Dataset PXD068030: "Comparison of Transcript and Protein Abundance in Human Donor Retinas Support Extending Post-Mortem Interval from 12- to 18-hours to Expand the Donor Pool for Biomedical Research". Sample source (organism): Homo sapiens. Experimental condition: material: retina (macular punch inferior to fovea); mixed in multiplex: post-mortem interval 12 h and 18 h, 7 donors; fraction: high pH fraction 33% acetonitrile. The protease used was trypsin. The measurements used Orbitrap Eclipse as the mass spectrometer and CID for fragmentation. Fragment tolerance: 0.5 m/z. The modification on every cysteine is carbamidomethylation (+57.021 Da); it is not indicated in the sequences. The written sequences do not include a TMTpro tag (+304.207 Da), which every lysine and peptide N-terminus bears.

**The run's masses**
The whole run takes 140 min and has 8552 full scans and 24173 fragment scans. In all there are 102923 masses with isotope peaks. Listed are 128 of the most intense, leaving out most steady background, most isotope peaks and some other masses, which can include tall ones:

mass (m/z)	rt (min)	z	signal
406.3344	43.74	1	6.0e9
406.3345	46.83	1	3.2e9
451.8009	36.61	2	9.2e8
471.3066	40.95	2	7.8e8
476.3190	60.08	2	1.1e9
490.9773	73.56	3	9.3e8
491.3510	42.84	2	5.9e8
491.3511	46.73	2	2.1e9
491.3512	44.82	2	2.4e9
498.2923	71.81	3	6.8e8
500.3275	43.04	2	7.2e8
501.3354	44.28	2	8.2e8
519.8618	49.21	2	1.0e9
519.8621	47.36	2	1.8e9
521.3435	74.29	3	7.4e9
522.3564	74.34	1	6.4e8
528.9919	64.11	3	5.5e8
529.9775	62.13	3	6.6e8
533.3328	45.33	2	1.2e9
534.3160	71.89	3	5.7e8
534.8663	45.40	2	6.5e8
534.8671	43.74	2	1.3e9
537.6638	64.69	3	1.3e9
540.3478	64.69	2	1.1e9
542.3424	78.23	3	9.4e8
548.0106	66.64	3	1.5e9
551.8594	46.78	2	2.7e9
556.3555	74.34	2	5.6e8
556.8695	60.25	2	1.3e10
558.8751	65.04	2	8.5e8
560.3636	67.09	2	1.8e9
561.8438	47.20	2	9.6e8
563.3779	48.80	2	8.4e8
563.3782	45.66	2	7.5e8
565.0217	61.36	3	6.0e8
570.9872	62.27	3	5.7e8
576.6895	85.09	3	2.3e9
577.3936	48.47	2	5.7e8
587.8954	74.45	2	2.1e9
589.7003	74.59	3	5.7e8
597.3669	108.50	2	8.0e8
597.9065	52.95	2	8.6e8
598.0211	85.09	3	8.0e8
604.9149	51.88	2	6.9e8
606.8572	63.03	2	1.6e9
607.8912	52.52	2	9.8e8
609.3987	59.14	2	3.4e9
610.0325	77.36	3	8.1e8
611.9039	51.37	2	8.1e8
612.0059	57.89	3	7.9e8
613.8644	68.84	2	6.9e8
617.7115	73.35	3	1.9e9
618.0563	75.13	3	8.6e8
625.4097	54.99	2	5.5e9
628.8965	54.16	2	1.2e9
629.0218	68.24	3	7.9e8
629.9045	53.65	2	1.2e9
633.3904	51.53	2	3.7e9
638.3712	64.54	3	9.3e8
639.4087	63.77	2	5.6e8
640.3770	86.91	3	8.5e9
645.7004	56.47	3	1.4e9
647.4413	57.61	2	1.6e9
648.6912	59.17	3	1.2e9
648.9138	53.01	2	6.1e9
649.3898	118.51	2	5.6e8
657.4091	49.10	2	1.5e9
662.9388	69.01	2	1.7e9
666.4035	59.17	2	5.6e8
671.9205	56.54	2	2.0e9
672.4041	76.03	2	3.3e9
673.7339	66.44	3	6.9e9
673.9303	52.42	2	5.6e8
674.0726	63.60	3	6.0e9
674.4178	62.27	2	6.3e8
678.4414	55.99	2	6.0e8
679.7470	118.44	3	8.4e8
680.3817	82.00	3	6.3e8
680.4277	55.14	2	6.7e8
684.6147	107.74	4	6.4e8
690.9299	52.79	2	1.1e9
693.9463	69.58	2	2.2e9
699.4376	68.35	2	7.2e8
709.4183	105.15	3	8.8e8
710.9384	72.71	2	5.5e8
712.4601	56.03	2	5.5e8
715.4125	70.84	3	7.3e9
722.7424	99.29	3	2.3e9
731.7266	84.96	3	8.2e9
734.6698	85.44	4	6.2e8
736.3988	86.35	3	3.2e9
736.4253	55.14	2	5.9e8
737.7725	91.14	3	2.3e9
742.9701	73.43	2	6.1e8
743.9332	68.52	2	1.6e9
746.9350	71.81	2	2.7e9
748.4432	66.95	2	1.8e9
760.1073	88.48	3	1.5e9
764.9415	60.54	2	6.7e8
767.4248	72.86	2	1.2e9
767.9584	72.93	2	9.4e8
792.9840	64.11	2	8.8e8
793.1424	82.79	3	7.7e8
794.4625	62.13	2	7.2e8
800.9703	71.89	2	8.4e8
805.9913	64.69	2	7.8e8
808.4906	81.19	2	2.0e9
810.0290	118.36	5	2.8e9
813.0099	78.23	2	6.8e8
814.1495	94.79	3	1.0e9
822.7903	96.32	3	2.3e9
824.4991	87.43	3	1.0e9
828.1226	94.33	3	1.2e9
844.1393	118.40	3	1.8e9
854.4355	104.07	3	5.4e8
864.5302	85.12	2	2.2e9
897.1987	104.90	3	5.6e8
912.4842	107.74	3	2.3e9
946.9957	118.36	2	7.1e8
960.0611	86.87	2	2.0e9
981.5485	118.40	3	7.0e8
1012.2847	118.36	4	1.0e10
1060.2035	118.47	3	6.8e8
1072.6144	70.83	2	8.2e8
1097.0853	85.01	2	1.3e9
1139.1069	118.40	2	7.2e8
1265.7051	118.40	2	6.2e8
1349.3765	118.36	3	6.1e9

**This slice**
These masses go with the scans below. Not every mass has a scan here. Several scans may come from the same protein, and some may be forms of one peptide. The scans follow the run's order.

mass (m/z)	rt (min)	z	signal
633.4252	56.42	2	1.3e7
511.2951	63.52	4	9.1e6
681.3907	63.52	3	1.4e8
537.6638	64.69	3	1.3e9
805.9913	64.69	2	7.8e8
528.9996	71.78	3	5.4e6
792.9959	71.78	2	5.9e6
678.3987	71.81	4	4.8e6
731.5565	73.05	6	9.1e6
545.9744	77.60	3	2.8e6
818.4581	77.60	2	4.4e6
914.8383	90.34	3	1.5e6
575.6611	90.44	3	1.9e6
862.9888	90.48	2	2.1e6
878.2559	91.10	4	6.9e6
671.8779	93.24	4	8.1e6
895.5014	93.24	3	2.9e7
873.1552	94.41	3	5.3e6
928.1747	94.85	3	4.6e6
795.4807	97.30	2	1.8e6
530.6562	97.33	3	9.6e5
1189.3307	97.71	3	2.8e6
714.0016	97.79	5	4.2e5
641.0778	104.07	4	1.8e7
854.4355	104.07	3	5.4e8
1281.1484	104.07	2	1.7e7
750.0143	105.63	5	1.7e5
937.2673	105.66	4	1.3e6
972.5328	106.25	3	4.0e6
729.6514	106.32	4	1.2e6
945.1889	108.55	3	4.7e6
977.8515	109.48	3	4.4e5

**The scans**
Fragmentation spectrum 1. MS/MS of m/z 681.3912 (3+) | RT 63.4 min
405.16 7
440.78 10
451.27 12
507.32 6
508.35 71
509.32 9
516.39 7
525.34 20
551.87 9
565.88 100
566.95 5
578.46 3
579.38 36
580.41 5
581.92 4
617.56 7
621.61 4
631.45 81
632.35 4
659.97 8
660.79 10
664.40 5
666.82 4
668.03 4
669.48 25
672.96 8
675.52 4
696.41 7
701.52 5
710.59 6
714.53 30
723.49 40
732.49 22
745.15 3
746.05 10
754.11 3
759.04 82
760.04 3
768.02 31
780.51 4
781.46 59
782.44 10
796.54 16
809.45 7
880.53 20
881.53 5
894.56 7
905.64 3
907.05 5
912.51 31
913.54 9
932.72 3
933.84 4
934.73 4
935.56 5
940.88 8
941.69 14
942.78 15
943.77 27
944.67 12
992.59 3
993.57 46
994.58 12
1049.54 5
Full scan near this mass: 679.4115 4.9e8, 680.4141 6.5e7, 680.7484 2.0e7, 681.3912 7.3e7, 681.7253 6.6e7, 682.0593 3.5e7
Best candidate: EYVIALHMTTAGK - 99%
From: Recoverin (RCVRN, P35243)
Explained peaks:
- y1+, 451.27
- y2+, 508.35
- y3+, 579.38
- y5+, 781.46
- y6+, 912.51
- y7+, 1049.54
- y7++, 525.34
- y8++, 581.92
- y9++, 617.56
- y11++, 723.49
- b3+, 696.41
- b4+, 809.45
- b5+, 880.53
- b5++, 440.78
- b6+, 993.57
- b7++, 565.88
- b8++, 631.45
- b10++, 732.49
- b11++, 768.02
- b12++, 796.54
- y11-H2O++, 714.53
- b9-H2O++, 672.96
- b11-H2O++, 759.04
- y2+ 13C, 509.32
- y3+ 13C, 580.41
- y5+ 13C, 782.44
- b5+ 13C, 881.53
- y6+ 13C, 913.54
- b6+ 13C, 994.58

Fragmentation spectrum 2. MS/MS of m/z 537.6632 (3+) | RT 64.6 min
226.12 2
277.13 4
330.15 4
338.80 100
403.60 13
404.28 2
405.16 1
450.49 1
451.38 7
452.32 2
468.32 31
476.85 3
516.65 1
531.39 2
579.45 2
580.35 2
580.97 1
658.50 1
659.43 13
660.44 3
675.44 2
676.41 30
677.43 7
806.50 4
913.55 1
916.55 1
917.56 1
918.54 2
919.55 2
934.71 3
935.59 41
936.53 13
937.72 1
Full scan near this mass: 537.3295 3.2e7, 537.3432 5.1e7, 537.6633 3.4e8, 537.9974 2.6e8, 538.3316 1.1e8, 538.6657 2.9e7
Best candidate: LIQFEPQK - 99%
From: Recoverin (RCVRN, P35243)
Explained peaks:
- y1+, 451.38
- y2+, 579.45
- y3+, 676.41
- y3++, 338.80
- y5++, 476.85
- b2+, 531.39
- b3+, 659.43
- b4+, 806.50
- b5+, 935.59
- b5++, 468.32
- y4++ or b4++, 403.60
- y1+ 13C, 452.32
- b3+ 13C, 660.44
- y3+ 13C, 677.43
- b5+ 13C, 936.53

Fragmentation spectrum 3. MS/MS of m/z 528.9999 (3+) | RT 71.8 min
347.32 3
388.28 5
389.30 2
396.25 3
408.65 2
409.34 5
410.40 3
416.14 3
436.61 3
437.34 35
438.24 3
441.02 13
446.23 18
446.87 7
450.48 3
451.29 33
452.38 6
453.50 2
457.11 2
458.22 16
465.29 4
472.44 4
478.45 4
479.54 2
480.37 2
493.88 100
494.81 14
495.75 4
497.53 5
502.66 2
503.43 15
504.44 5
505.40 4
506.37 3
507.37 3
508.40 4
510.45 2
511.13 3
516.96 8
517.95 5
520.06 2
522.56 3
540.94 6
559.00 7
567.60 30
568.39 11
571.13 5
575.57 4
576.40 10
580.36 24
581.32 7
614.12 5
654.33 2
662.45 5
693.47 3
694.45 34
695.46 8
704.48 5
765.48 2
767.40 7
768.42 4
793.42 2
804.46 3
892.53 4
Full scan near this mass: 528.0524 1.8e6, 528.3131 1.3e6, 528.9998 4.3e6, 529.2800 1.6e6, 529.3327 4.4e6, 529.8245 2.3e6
Best candidate: YILPTLEK - 99%
From: Caspase activity and apoptosis inhibitor 1 (CAAP1, Q9H8G2)
Explained peaks:
- y1+, 451.29
- y2+, 580.36
- y3+, 693.47
- y5++, 446.23
- b3+, 694.45
- b5+, 892.53
- b7++, 567.60
- y1+ 13C, 452.38
- b3+ 13C, 695.46

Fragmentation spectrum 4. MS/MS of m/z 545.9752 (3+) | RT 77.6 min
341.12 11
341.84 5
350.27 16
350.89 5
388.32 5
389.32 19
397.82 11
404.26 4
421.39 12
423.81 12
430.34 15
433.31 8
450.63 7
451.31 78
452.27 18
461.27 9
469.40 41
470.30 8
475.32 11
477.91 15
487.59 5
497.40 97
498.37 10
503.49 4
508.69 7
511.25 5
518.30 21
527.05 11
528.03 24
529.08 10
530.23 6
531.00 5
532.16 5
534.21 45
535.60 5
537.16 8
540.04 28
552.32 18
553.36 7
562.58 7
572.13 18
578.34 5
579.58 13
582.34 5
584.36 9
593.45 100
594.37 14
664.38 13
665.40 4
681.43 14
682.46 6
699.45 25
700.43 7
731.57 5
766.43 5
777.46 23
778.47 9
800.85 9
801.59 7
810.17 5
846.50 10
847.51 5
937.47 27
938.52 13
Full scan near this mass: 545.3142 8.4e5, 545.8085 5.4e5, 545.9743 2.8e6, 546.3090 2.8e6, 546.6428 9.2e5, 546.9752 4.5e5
Best candidate: LMDLCFTK - 85%
From: Sodium bicarbonate cotransporter 3 (SLC4A7, Q9Y6M7)
Explained peaks:
- y1+, 451.31
- y2+, 552.32
- y3+, 699.45
- y3++, 350.27
- y4++, 430.34
- b3+, 664.38
- b4+, 777.46
- b4++, 389.32
- b5+, 937.47
- b5++, 469.40
- b7++, 593.45
- y1-H2O+, 433.31
- y3-H2O+, 681.43
- y4-H2O++, 421.39
- b7-H2O++, 584.36
- precursor-H2O+++, 540.04
- y1+ 13C, 452.27
- y2+ 13C, 553.36
- b3+ 13C, 665.40
- y3+ 13C, 700.43
- b4+ 13C, 778.47
- b5+ 13C, 938.52

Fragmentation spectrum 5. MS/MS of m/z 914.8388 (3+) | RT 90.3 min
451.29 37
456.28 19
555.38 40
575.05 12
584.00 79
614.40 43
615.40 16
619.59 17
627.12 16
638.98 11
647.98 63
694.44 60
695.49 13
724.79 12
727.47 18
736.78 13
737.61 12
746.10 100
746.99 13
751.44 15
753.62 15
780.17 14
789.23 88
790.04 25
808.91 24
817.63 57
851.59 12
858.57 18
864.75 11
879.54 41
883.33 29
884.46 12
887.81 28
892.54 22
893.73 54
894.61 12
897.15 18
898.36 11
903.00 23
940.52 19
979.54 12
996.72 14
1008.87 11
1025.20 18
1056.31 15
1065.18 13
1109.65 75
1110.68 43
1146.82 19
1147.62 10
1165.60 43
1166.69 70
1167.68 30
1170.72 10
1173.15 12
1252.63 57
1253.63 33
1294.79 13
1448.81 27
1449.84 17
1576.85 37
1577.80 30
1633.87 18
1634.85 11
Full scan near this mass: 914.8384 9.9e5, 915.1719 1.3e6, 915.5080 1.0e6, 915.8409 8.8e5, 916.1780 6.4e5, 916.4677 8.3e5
Best candidate: EFLPTSWSPVGAGPTPSLYK - 99%
From: RNA polymerase II-associated protein 1 (RPAP1, Q9BWH6)
Explained peaks:
- y1+, 451.29
- y2+, 614.40
- y3+, 727.47
- y5++, 456.28
- y7+, 1109.65
- y7++, 555.38
- y8+, 1166.69
- y8++, 584.00
- y9++, 619.59
- y10+, 1294.79
- y10++, 647.98
- y12++, 746.10
- y17++, 1025.20
- b3+, 694.44
- b5+, 892.54
- b6+, 979.54
- b7+, 1165.60
- b8+, 1252.63
- b10+, 1448.81
- b10++, 724.79
- b11++, 753.62
- b12+, 1576.85
- b13+, 1633.87
- b13++, 817.63
- b17++, 1008.87
- b18++, 1065.18
- y10-H2O++, 638.98
- b18-H2O++, 1056.31
- b12++ or y13++, 789.23
- b19++ or y19-NH3++, 1146.82
- y2+ 13C, 615.40
- b3+ 13C, 695.49
- y7+ 13C, 1110.68
- y8+ 13C, 1167.68
- b8+ 13C, 1253.63
- b10+ 13C, 1449.84
- b13+ 13C, 1634.85

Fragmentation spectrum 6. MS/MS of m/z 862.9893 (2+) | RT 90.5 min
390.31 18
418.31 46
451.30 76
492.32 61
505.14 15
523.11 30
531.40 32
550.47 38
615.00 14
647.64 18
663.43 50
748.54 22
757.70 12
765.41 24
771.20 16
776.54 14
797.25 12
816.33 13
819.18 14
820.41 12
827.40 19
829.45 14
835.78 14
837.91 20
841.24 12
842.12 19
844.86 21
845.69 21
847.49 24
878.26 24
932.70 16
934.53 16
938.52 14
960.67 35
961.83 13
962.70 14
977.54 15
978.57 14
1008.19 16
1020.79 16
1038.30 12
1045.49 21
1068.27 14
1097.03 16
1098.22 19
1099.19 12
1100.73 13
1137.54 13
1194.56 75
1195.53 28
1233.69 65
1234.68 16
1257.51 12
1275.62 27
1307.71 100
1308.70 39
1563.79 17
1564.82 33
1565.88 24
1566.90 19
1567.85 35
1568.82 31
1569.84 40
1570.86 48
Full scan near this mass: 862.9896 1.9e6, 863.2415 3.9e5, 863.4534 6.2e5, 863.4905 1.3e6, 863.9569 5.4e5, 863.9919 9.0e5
Best candidate: IIGCVLSADVFAR - 99%
From: Methionine--tRNA ligase, cytoplasmic (MARS1, P56192)
Explained peaks:
- y4+, 492.32
- y7+, 765.41
- y9+, 977.54
- y10+, 1137.54
- y11+, 1194.56
- y12+, 1307.71
- b1+, 418.31
- b2+, 531.40
- b4+, 748.54
- b5+, 847.49
- b6+, 960.67
- b9+, 1233.69
- b5-H2O+, 829.45
- b8-H2O+, 1100.73
- a1+, 390.31
- b6+ 13C, 961.83
- y11+ 13C, 1195.53
- b9+ 13C, 1234.68
- y12+ 13C, 1308.70

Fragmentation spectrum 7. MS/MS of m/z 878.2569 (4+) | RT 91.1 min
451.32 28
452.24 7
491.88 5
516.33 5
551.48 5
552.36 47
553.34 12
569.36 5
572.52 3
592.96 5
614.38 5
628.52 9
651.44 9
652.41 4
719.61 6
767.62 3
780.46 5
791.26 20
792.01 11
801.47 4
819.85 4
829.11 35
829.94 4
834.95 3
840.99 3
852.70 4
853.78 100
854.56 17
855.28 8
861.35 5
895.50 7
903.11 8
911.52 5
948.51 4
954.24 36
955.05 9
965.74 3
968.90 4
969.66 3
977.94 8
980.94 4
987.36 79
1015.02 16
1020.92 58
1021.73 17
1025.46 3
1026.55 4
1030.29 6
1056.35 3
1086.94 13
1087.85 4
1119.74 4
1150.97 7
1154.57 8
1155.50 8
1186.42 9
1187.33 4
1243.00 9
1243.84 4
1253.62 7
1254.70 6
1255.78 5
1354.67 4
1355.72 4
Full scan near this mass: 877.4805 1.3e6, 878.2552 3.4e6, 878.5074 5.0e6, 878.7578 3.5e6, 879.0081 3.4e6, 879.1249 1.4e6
Best candidate: PAVVETVTTAKPQQIQALMDEVTK - 99%
From: Methionine--tRNA ligase, cytoplasmic (MARS1, P56192)
Explained peaks:
- y1+, 451.32
- y2+, 552.36
- y3+, 651.44
- y4+, 780.46
- y5+, 895.50
- y6+, 1026.55
- y13++, 903.11
- b3+, 572.52
- b11++, 853.78
- b14++, 1030.29
- b15++, 1086.94
- b17++, 1186.42
- b18++, 1243.00
- y1+ 13C, 452.24
- y2+ 13C, 553.34
- y3+ 13C, 652.41

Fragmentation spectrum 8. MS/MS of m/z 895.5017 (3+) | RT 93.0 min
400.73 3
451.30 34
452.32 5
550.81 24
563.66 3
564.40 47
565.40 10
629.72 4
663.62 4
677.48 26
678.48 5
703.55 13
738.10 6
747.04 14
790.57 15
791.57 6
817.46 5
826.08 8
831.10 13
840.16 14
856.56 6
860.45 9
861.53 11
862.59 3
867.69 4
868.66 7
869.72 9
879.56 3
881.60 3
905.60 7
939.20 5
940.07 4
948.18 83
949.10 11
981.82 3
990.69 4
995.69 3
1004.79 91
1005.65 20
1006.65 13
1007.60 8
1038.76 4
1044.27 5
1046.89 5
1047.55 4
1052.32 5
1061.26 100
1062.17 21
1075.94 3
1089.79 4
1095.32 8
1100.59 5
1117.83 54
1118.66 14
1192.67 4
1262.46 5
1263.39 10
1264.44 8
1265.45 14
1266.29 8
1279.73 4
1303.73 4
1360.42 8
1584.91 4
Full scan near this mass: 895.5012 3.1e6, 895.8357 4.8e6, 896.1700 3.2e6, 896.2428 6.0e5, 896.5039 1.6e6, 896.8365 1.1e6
Best candidate: IRPEGQDSAFSWTDLLLK - 99%
From: Methionine--tRNA ligase, cytoplasmic (MARS1, P56192)
Explained peaks:
- y1+, 451.30
- y2+, 564.40
- y3+, 677.48
- y4+, 790.57
- y5+, 905.60
- y6+, 1006.65
- y7+, 1192.67
- y8+, 1279.73
- y11+, 1584.91
- b4++, 400.73
- b7+, 1100.59
- b7++, 550.81
- b10++, 703.55
- b11++, 747.04
- b12++, 840.16
- b14++, 948.18
- b15++, 1004.79
- b16++, 1061.26
- b17++, 1117.83
- b12-H2O++, 831.10
- b13-H2O++, 881.60
- b15-H2O++, 995.69
- y1+ 13C, 452.32
- y2+ 13C, 565.40
- y3+ 13C, 678.48
- y4+ 13C, 791.57

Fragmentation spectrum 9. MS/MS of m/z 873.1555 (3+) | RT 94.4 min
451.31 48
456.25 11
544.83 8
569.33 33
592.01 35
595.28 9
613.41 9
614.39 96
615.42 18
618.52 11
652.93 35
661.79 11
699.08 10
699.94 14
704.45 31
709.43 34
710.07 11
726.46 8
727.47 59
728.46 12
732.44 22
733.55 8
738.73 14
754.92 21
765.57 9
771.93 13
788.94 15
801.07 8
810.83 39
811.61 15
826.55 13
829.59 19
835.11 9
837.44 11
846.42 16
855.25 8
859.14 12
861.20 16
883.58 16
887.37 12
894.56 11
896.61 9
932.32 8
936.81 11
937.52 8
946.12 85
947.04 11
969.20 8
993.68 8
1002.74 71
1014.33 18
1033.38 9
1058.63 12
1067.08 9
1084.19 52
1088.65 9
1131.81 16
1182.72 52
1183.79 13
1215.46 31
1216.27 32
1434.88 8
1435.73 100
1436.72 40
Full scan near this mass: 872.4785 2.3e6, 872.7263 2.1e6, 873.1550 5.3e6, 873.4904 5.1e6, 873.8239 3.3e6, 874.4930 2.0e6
Best candidate: VNWPGTEFSLPTTGVLYK - 99%
From: Endoplasmic reticulum lectin 1 (ERLEC1, Q96DZ1)
Explained peaks:
- y1+, 451.31
- y2+, 614.39
- y3+, 727.47
- y4+, 826.55
- y5+, 883.58
- y8+, 1182.72
- y8++, 592.01
- y11++, 765.57
- b3+, 704.45
- b7+, 1088.65
- b8++, 618.52
- b9++, 661.79
- b10+, 1435.73
- b14++, 896.61
- b15++, 946.12
- b16++, 1002.74
- b17++, 1084.19
- b9-H2O++, 652.93
- b13-H2O++, 859.14
- b16-H2O++, 993.68
- y3-H2O+ or b10-H2O++, 709.43
- y2+ 13C, 615.42
- y3+ 13C, 728.46
- y8+ 13C, 1183.79
- b10+ 13C, 1436.72

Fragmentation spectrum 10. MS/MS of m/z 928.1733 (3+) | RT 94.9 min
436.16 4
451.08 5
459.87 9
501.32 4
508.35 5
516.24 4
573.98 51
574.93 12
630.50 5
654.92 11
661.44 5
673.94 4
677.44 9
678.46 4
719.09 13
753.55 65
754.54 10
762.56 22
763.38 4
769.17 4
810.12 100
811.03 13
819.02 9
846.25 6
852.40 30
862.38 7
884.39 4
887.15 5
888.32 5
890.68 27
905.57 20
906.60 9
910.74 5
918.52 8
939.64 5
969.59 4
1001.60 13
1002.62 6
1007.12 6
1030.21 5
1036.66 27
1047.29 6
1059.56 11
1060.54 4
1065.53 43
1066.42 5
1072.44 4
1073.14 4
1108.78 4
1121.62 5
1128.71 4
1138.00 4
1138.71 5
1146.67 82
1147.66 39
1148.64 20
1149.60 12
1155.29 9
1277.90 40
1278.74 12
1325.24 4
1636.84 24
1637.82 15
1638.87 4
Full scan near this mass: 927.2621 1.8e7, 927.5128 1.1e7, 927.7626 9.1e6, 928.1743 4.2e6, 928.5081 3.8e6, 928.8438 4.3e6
Best candidate: ASPVNDIFCQSLPGSPFKPL - 90%
From: Endoplasmic reticulum lectin 1 (ERLEC1, Q96DZ1)
Explained peaks:
- y3+, 661.44
- y5+, 905.57
- y8+, 1146.67
- y8++, 573.98
- y9++, 630.50
- y10++, 673.94
- b7+, 1001.60
- b9++, 654.92
- b10++, 719.09
- b11++, 762.56
- b12+, 1636.84
- b12++, 819.02
- b18++, 1277.90
- y8-H2O+, 1128.71
- b11-H2O++, 753.55
- b12-H2O++, 810.12
- b14-H2O++, 887.15
- y5+ 13C, 906.60
- b7+ 13C, 1002.62
- y8+ 13C, 1147.66
- b12+ 13C, 1637.82

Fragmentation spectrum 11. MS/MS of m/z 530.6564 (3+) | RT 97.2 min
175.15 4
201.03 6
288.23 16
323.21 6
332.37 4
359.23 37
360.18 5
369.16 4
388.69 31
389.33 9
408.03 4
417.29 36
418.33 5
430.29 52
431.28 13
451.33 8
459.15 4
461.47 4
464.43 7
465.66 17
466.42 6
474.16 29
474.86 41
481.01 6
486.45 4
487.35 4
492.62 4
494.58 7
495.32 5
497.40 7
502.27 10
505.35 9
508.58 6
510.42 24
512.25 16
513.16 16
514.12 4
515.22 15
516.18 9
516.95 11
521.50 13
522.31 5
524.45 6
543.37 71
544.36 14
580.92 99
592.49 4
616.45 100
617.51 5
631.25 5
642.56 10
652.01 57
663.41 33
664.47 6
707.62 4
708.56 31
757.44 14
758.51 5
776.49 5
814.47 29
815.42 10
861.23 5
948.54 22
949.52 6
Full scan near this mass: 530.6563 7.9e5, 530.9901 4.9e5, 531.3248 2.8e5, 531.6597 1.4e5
Best candidate: SLSALGDVIAALR - 99%
From: Kinesin-like protein KIFC3 (KIFC3, Q9BVG8)
Explained peaks:
- y1+, 175.15
- y2+, 288.23
- y3+, 359.23
- y4+, 430.29
- y5+, 543.37
- y6+, 642.56
- y7+, 757.44
- y8+, 814.47
- y9++, 464.43
- b2+, 505.35
- b3+, 592.49
- b4+, 663.41
- b5+, 776.49
- b6++, 417.29
- b7+, 948.54
- b7++, 474.86
- b8++, 524.45
- b9++, 580.92
- b10++, 616.45
- b11++, 652.01
- b12++, 708.56
- b8-H2O++, 515.22
- y3+ 13C, 360.18
- y4+ 13C, 431.28
- y5+ 13C, 544.36
- b4+ 13C, 664.47
- y8+ 13C, 815.42
- b7+ 13C, 949.52

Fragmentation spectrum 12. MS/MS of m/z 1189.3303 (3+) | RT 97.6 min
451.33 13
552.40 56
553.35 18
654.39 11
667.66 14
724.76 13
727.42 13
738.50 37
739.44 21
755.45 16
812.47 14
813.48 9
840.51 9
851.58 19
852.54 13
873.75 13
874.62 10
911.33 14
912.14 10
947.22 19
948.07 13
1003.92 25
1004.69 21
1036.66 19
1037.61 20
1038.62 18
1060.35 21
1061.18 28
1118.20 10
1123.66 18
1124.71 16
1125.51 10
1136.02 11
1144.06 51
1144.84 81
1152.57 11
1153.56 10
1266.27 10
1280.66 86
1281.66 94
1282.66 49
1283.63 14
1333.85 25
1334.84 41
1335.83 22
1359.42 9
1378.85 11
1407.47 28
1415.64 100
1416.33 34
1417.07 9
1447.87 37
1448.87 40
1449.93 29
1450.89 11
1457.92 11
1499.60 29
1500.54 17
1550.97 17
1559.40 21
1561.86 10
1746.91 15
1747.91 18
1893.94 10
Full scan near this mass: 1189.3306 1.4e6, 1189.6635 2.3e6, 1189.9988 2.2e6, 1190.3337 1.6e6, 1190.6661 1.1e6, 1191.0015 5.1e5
Best candidate: YSVTGPGADQPPTGIFIINPISGQLSVTK - 99%
From: Cadherin-2 (CDH2, P19022)
Explained peaks:
- y1+, 451.33
- y2+, 552.40
- y4+, 738.50
- y5+, 851.58
- y7+, 1036.66
- y8+, 1123.66
- y10+, 1333.85
- y10++, 667.66
- y11+, 1447.87
- y14++, 911.33
- y19++, 1144.06
- b3+, 654.39
- b4+, 755.45
- b5+, 812.47
- b8+, 1037.61
- b9+, 1152.57
- b10+, 1280.66
- b15++, 873.75
- b16++, 947.22
- b17++, 1003.92
- b18++, 1060.35
- a4+, 727.42
- y2+ 13C, 553.35
- y4+ 13C, 739.44
- y5+ 13C, 852.54
- y8+ 13C, 1124.71

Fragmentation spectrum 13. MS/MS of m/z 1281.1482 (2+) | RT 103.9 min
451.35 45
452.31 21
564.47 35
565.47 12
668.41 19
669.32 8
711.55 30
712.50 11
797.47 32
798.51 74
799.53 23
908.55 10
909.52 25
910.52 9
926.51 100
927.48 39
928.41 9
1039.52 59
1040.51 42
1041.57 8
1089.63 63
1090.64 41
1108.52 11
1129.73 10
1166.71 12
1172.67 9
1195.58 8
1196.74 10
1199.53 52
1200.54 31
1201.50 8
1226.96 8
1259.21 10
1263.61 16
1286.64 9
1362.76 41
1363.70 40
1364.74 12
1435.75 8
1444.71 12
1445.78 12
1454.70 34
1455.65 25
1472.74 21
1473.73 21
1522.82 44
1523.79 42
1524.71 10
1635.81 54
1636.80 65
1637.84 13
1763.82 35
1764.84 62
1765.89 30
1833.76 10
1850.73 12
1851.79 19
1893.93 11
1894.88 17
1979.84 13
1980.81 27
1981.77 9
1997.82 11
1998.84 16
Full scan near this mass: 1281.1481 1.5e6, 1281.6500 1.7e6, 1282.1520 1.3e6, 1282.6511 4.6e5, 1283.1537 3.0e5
Best candidate: FSEEELCSWYQSFLK - 99%
From: Recoverin (RCVRN, P35243)
Explained peaks:
- y1+, 451.35
- y2+, 564.47
- y3+, 711.55
- y4+, 798.51
- y6+, 1089.63
- y8+, 1362.76
- y9+, 1522.82
- y10+, 1635.81
- y11+, 1764.84
- y12+, 1893.93
- b1+, 452.31
- b3+, 668.41
- b4+, 797.47
- b6+, 1039.52
- b7+, 1199.53
- b8+, 1286.64
- b9+, 1472.74
- b11+, 1763.82
- b12+, 1850.73
- b13+, 1997.82
- y5-NH3+, 909.52
- b9-H2O+, 1454.70
- b12-NH3+, 1833.76
- b13-H2O+, 1979.84
- b13-NH3+, 1980.81
- a9+, 1444.71
- y5-H2O+ or b5-H2O+, 908.55
- b5+ or y5+, 926.51
- y2+ 13C, 565.47
- b3+ 13C, 669.32
- y3+ 13C, 712.50
- y4+ 13C, 799.53
- y5-NH3+ 13C, 910.52
- b6+ 13C, 1040.51
- y6+ 13C, 1090.64
- b7+ 13C, 1200.54
- y8+ 13C, 1363.70
- b9-H2O+ 13C, 1455.65
- b9+ 13C, 1473.73
- y9+ 13C, 1523.79
- y10+ 13C, 1636.80
- y11+ 13C, 1765.89
- b13-NH3+ 13C, 1981.77
- b13+ 13C, 1998.84

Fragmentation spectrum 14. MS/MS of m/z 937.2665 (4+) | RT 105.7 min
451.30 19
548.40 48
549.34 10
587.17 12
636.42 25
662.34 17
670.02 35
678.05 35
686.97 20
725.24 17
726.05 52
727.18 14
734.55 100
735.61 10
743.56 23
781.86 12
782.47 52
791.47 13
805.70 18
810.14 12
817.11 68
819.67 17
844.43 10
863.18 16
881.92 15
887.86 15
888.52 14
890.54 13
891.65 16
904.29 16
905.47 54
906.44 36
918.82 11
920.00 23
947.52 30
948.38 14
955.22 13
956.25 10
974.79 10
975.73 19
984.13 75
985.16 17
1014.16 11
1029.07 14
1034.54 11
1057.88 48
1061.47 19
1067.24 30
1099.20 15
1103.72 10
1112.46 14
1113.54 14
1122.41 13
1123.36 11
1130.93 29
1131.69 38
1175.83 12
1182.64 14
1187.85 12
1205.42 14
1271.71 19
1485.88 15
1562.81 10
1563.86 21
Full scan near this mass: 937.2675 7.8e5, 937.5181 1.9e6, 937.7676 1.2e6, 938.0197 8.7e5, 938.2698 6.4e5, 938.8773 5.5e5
Best candidate: GN[Deamidated]SLDIPVAVTIFFGANDSALKDENPK - 90%
From: Isoamyl acetate-hydrolyzing esterase 1 homolog (IAH1, Q2TAA2)
Explained peaks:
- y1+, 451.30
- y2+, 548.40
- y3+, 662.34
- y4+, 791.47
- y5+, 906.44
- y6++, 670.02
- y9++, 805.70
- y10++, 863.18
- y11++, 920.00
- y13++, 984.13
- y14++, 1057.88
- y16++, 1187.85
- b6+, 905.47
- b10+, 1271.71
- b12+, 1485.88
- b13++, 817.11
- b14++, 890.54
- b19++, 1112.46
- b19-H2O++, 1103.72
- b6-NH3+ or y5-H2O+, 888.52
- y2+ 13C, 549.34

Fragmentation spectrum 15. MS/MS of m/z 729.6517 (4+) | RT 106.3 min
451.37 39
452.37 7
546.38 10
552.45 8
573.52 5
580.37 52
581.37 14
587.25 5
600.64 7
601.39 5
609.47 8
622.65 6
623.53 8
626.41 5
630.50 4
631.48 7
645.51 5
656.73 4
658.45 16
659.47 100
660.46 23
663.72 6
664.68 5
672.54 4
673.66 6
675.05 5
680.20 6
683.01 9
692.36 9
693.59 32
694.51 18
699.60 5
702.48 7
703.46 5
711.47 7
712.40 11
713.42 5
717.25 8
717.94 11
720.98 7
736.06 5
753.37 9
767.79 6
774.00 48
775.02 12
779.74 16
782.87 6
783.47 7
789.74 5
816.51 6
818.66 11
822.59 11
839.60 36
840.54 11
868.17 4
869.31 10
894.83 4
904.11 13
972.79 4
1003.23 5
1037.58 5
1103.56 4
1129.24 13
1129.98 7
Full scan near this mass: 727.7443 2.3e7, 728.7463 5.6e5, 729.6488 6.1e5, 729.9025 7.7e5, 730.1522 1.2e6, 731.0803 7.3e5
Best candidate: QIIPPGFCTNTNDFLSLLEK - 90%
From: Histone acetyltransferase type B catalytic subunit (HAT1, O14929)
Explained peaks:
- y1+, 451.37
- y2+, 580.37
- y3+, 693.59
- y17++, 1129.24
- b2+, 546.38
- b3+, 659.47
- b8++, 609.47
- b10++, 717.25
- a3+, 631.48
- y1+ 13C, 452.37
- y2+ 13C, 581.37
- b3+ 13C, 660.46
- y3+ 13C, 694.51

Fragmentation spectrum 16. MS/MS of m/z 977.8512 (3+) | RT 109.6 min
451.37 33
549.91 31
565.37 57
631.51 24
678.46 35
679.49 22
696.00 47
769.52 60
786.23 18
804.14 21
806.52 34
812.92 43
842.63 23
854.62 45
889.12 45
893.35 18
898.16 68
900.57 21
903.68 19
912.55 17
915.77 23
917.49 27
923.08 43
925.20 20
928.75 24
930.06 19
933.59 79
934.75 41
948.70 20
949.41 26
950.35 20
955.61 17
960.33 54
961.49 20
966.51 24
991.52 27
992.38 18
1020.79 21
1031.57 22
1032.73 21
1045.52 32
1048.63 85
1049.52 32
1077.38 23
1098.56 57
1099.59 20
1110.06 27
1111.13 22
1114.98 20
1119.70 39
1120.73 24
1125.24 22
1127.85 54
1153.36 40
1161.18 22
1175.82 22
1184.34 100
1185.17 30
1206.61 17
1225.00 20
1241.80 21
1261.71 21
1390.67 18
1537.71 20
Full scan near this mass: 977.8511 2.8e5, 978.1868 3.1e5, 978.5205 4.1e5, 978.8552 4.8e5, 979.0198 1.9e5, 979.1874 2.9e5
Best candidate: TFADFLVYEFSTSAGGQQLNK - 99%
From: Mediator of RNA polymerase II transcription subunit 23 (MED23, Q9ULK4)
Explained peaks:
- y1+, 451.37
- y2+, 565.37
- y3+, 678.46
- y4+, 806.52
- y6+, 991.52
- y7+, 1048.63
- y8+, 1119.70
- y9+, 1206.61
- y14++, 917.49
- b7+, 1098.56
- b8+, 1261.71
- b8++, 631.51
- b9+, 1390.67
- b10+, 1537.71
- b10++, 769.52
- b11++, 812.92
- b18++, 1127.85
- b19++, 1184.34
- y7-NH3+, 1031.57
- b11-H2O++, 804.14
- b12-H2O++, 854.62
- b13-H2O++, 898.16
- b14-H2O++, 933.59
- y6+ 13C, 992.38
- y7+ 13C, 1049.52
- b7+ 13C, 1099.59
- y8+ 13C, 1120.73

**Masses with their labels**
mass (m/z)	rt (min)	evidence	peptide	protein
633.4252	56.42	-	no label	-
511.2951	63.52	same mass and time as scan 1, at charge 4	EYVIALHMTTAGK	RCVRN
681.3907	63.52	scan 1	EYVIALHMTTAGK	RCVRN
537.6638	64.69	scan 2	LIQFEPQK	RCVRN
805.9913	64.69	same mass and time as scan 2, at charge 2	LIQFEPQK	RCVRN
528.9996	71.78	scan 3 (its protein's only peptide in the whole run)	YILPTLEK	CAAP1 (rests on one peptide)
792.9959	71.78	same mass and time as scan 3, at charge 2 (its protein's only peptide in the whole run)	YILPTLEK	CAAP1 (rests on one peptide)
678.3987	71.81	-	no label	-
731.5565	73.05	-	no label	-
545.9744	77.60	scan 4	LMDLCFTK	SLC4A7
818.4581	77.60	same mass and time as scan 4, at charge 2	LMDLCFTK	SLC4A7
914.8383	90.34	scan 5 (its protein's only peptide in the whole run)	EFLPTSWSPVGAGPTPSLYK	RPAP1 (rests on one peptide)
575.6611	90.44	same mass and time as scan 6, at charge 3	IIGCVLSADVFAR	MARS1
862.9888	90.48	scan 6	IIGCVLSADVFAR	MARS1
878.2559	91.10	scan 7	PAVVETVTTAKPQQIQALMDEVTK	MARS1
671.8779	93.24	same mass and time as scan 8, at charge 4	IRPEGQDSAFSWTDLLLK	MARS1
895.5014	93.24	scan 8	IRPEGQDSAFSWTDLLLK	MARS1
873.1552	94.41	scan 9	VNWPGTEFSLPTTGVLYK	ERLEC1
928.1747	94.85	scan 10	ASPVNDIFCQSLPGSPFKPL	ERLEC1
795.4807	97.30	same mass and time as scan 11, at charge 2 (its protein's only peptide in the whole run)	SLSALGDVIAALR	KIFC3 (rests on one peptide)
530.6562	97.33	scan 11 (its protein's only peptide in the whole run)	SLSALGDVIAALR	KIFC3 (rests on one peptide)
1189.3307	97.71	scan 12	YSVTGPGADQPPTGIFIINPISGQLSVTK	CDH2
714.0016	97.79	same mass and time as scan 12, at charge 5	YSVTGPGADQPPTGIFIINPISGQLSVTK	CDH2
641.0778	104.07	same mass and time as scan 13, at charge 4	FSEEELCSWYQSFLK	RCVRN
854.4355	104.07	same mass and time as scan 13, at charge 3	FSEEELCSWYQSFLK	RCVRN
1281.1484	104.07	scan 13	FSEEELCSWYQSFLK	RCVRN
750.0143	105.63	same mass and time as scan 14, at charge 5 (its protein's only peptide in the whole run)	GN[Deamidated]SLDIPVAVTIFFGANDSALKDENPK	IAH1 (rests on one peptide)
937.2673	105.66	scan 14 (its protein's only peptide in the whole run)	GN[Deamidated]SLDIPVAVTIFFGANDSALKDENPK	IAH1 (rests on one peptide)
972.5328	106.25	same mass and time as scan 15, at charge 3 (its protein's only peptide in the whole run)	QIIPPGFCTNTNDFLSLLEK	HAT1 (rests on one peptide)
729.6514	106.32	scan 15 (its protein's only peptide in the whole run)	QIIPPGFCTNTNDFLSLLEK	HAT1 (rests on one peptide)
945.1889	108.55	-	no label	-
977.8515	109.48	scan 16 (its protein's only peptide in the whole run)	TFADFLVYEFSTSAGGQQLNK	MED23 (rests on one peptide)

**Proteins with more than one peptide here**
- Scans 1, 2 and 13: 3 peptides of Recoverin (RCVRN, P35243). These scans cover residues 23-37, 85-97 and 185-192 of its 200 residues.
- Scans 6, 7 and 8: 3 peptides of Methionine--tRNA ligase, cytoplasmic (MARS1, P56192). These scans cover residues 284-296, 624-641 and 828-851 of its 900 residues.
- Scans 9 and 10: 2 peptides of Endoplasmic reticulum lectin 1 (ERLEC1, Q96DZ1). These scans cover residues 45-62 and 253-272 of its 483 residues.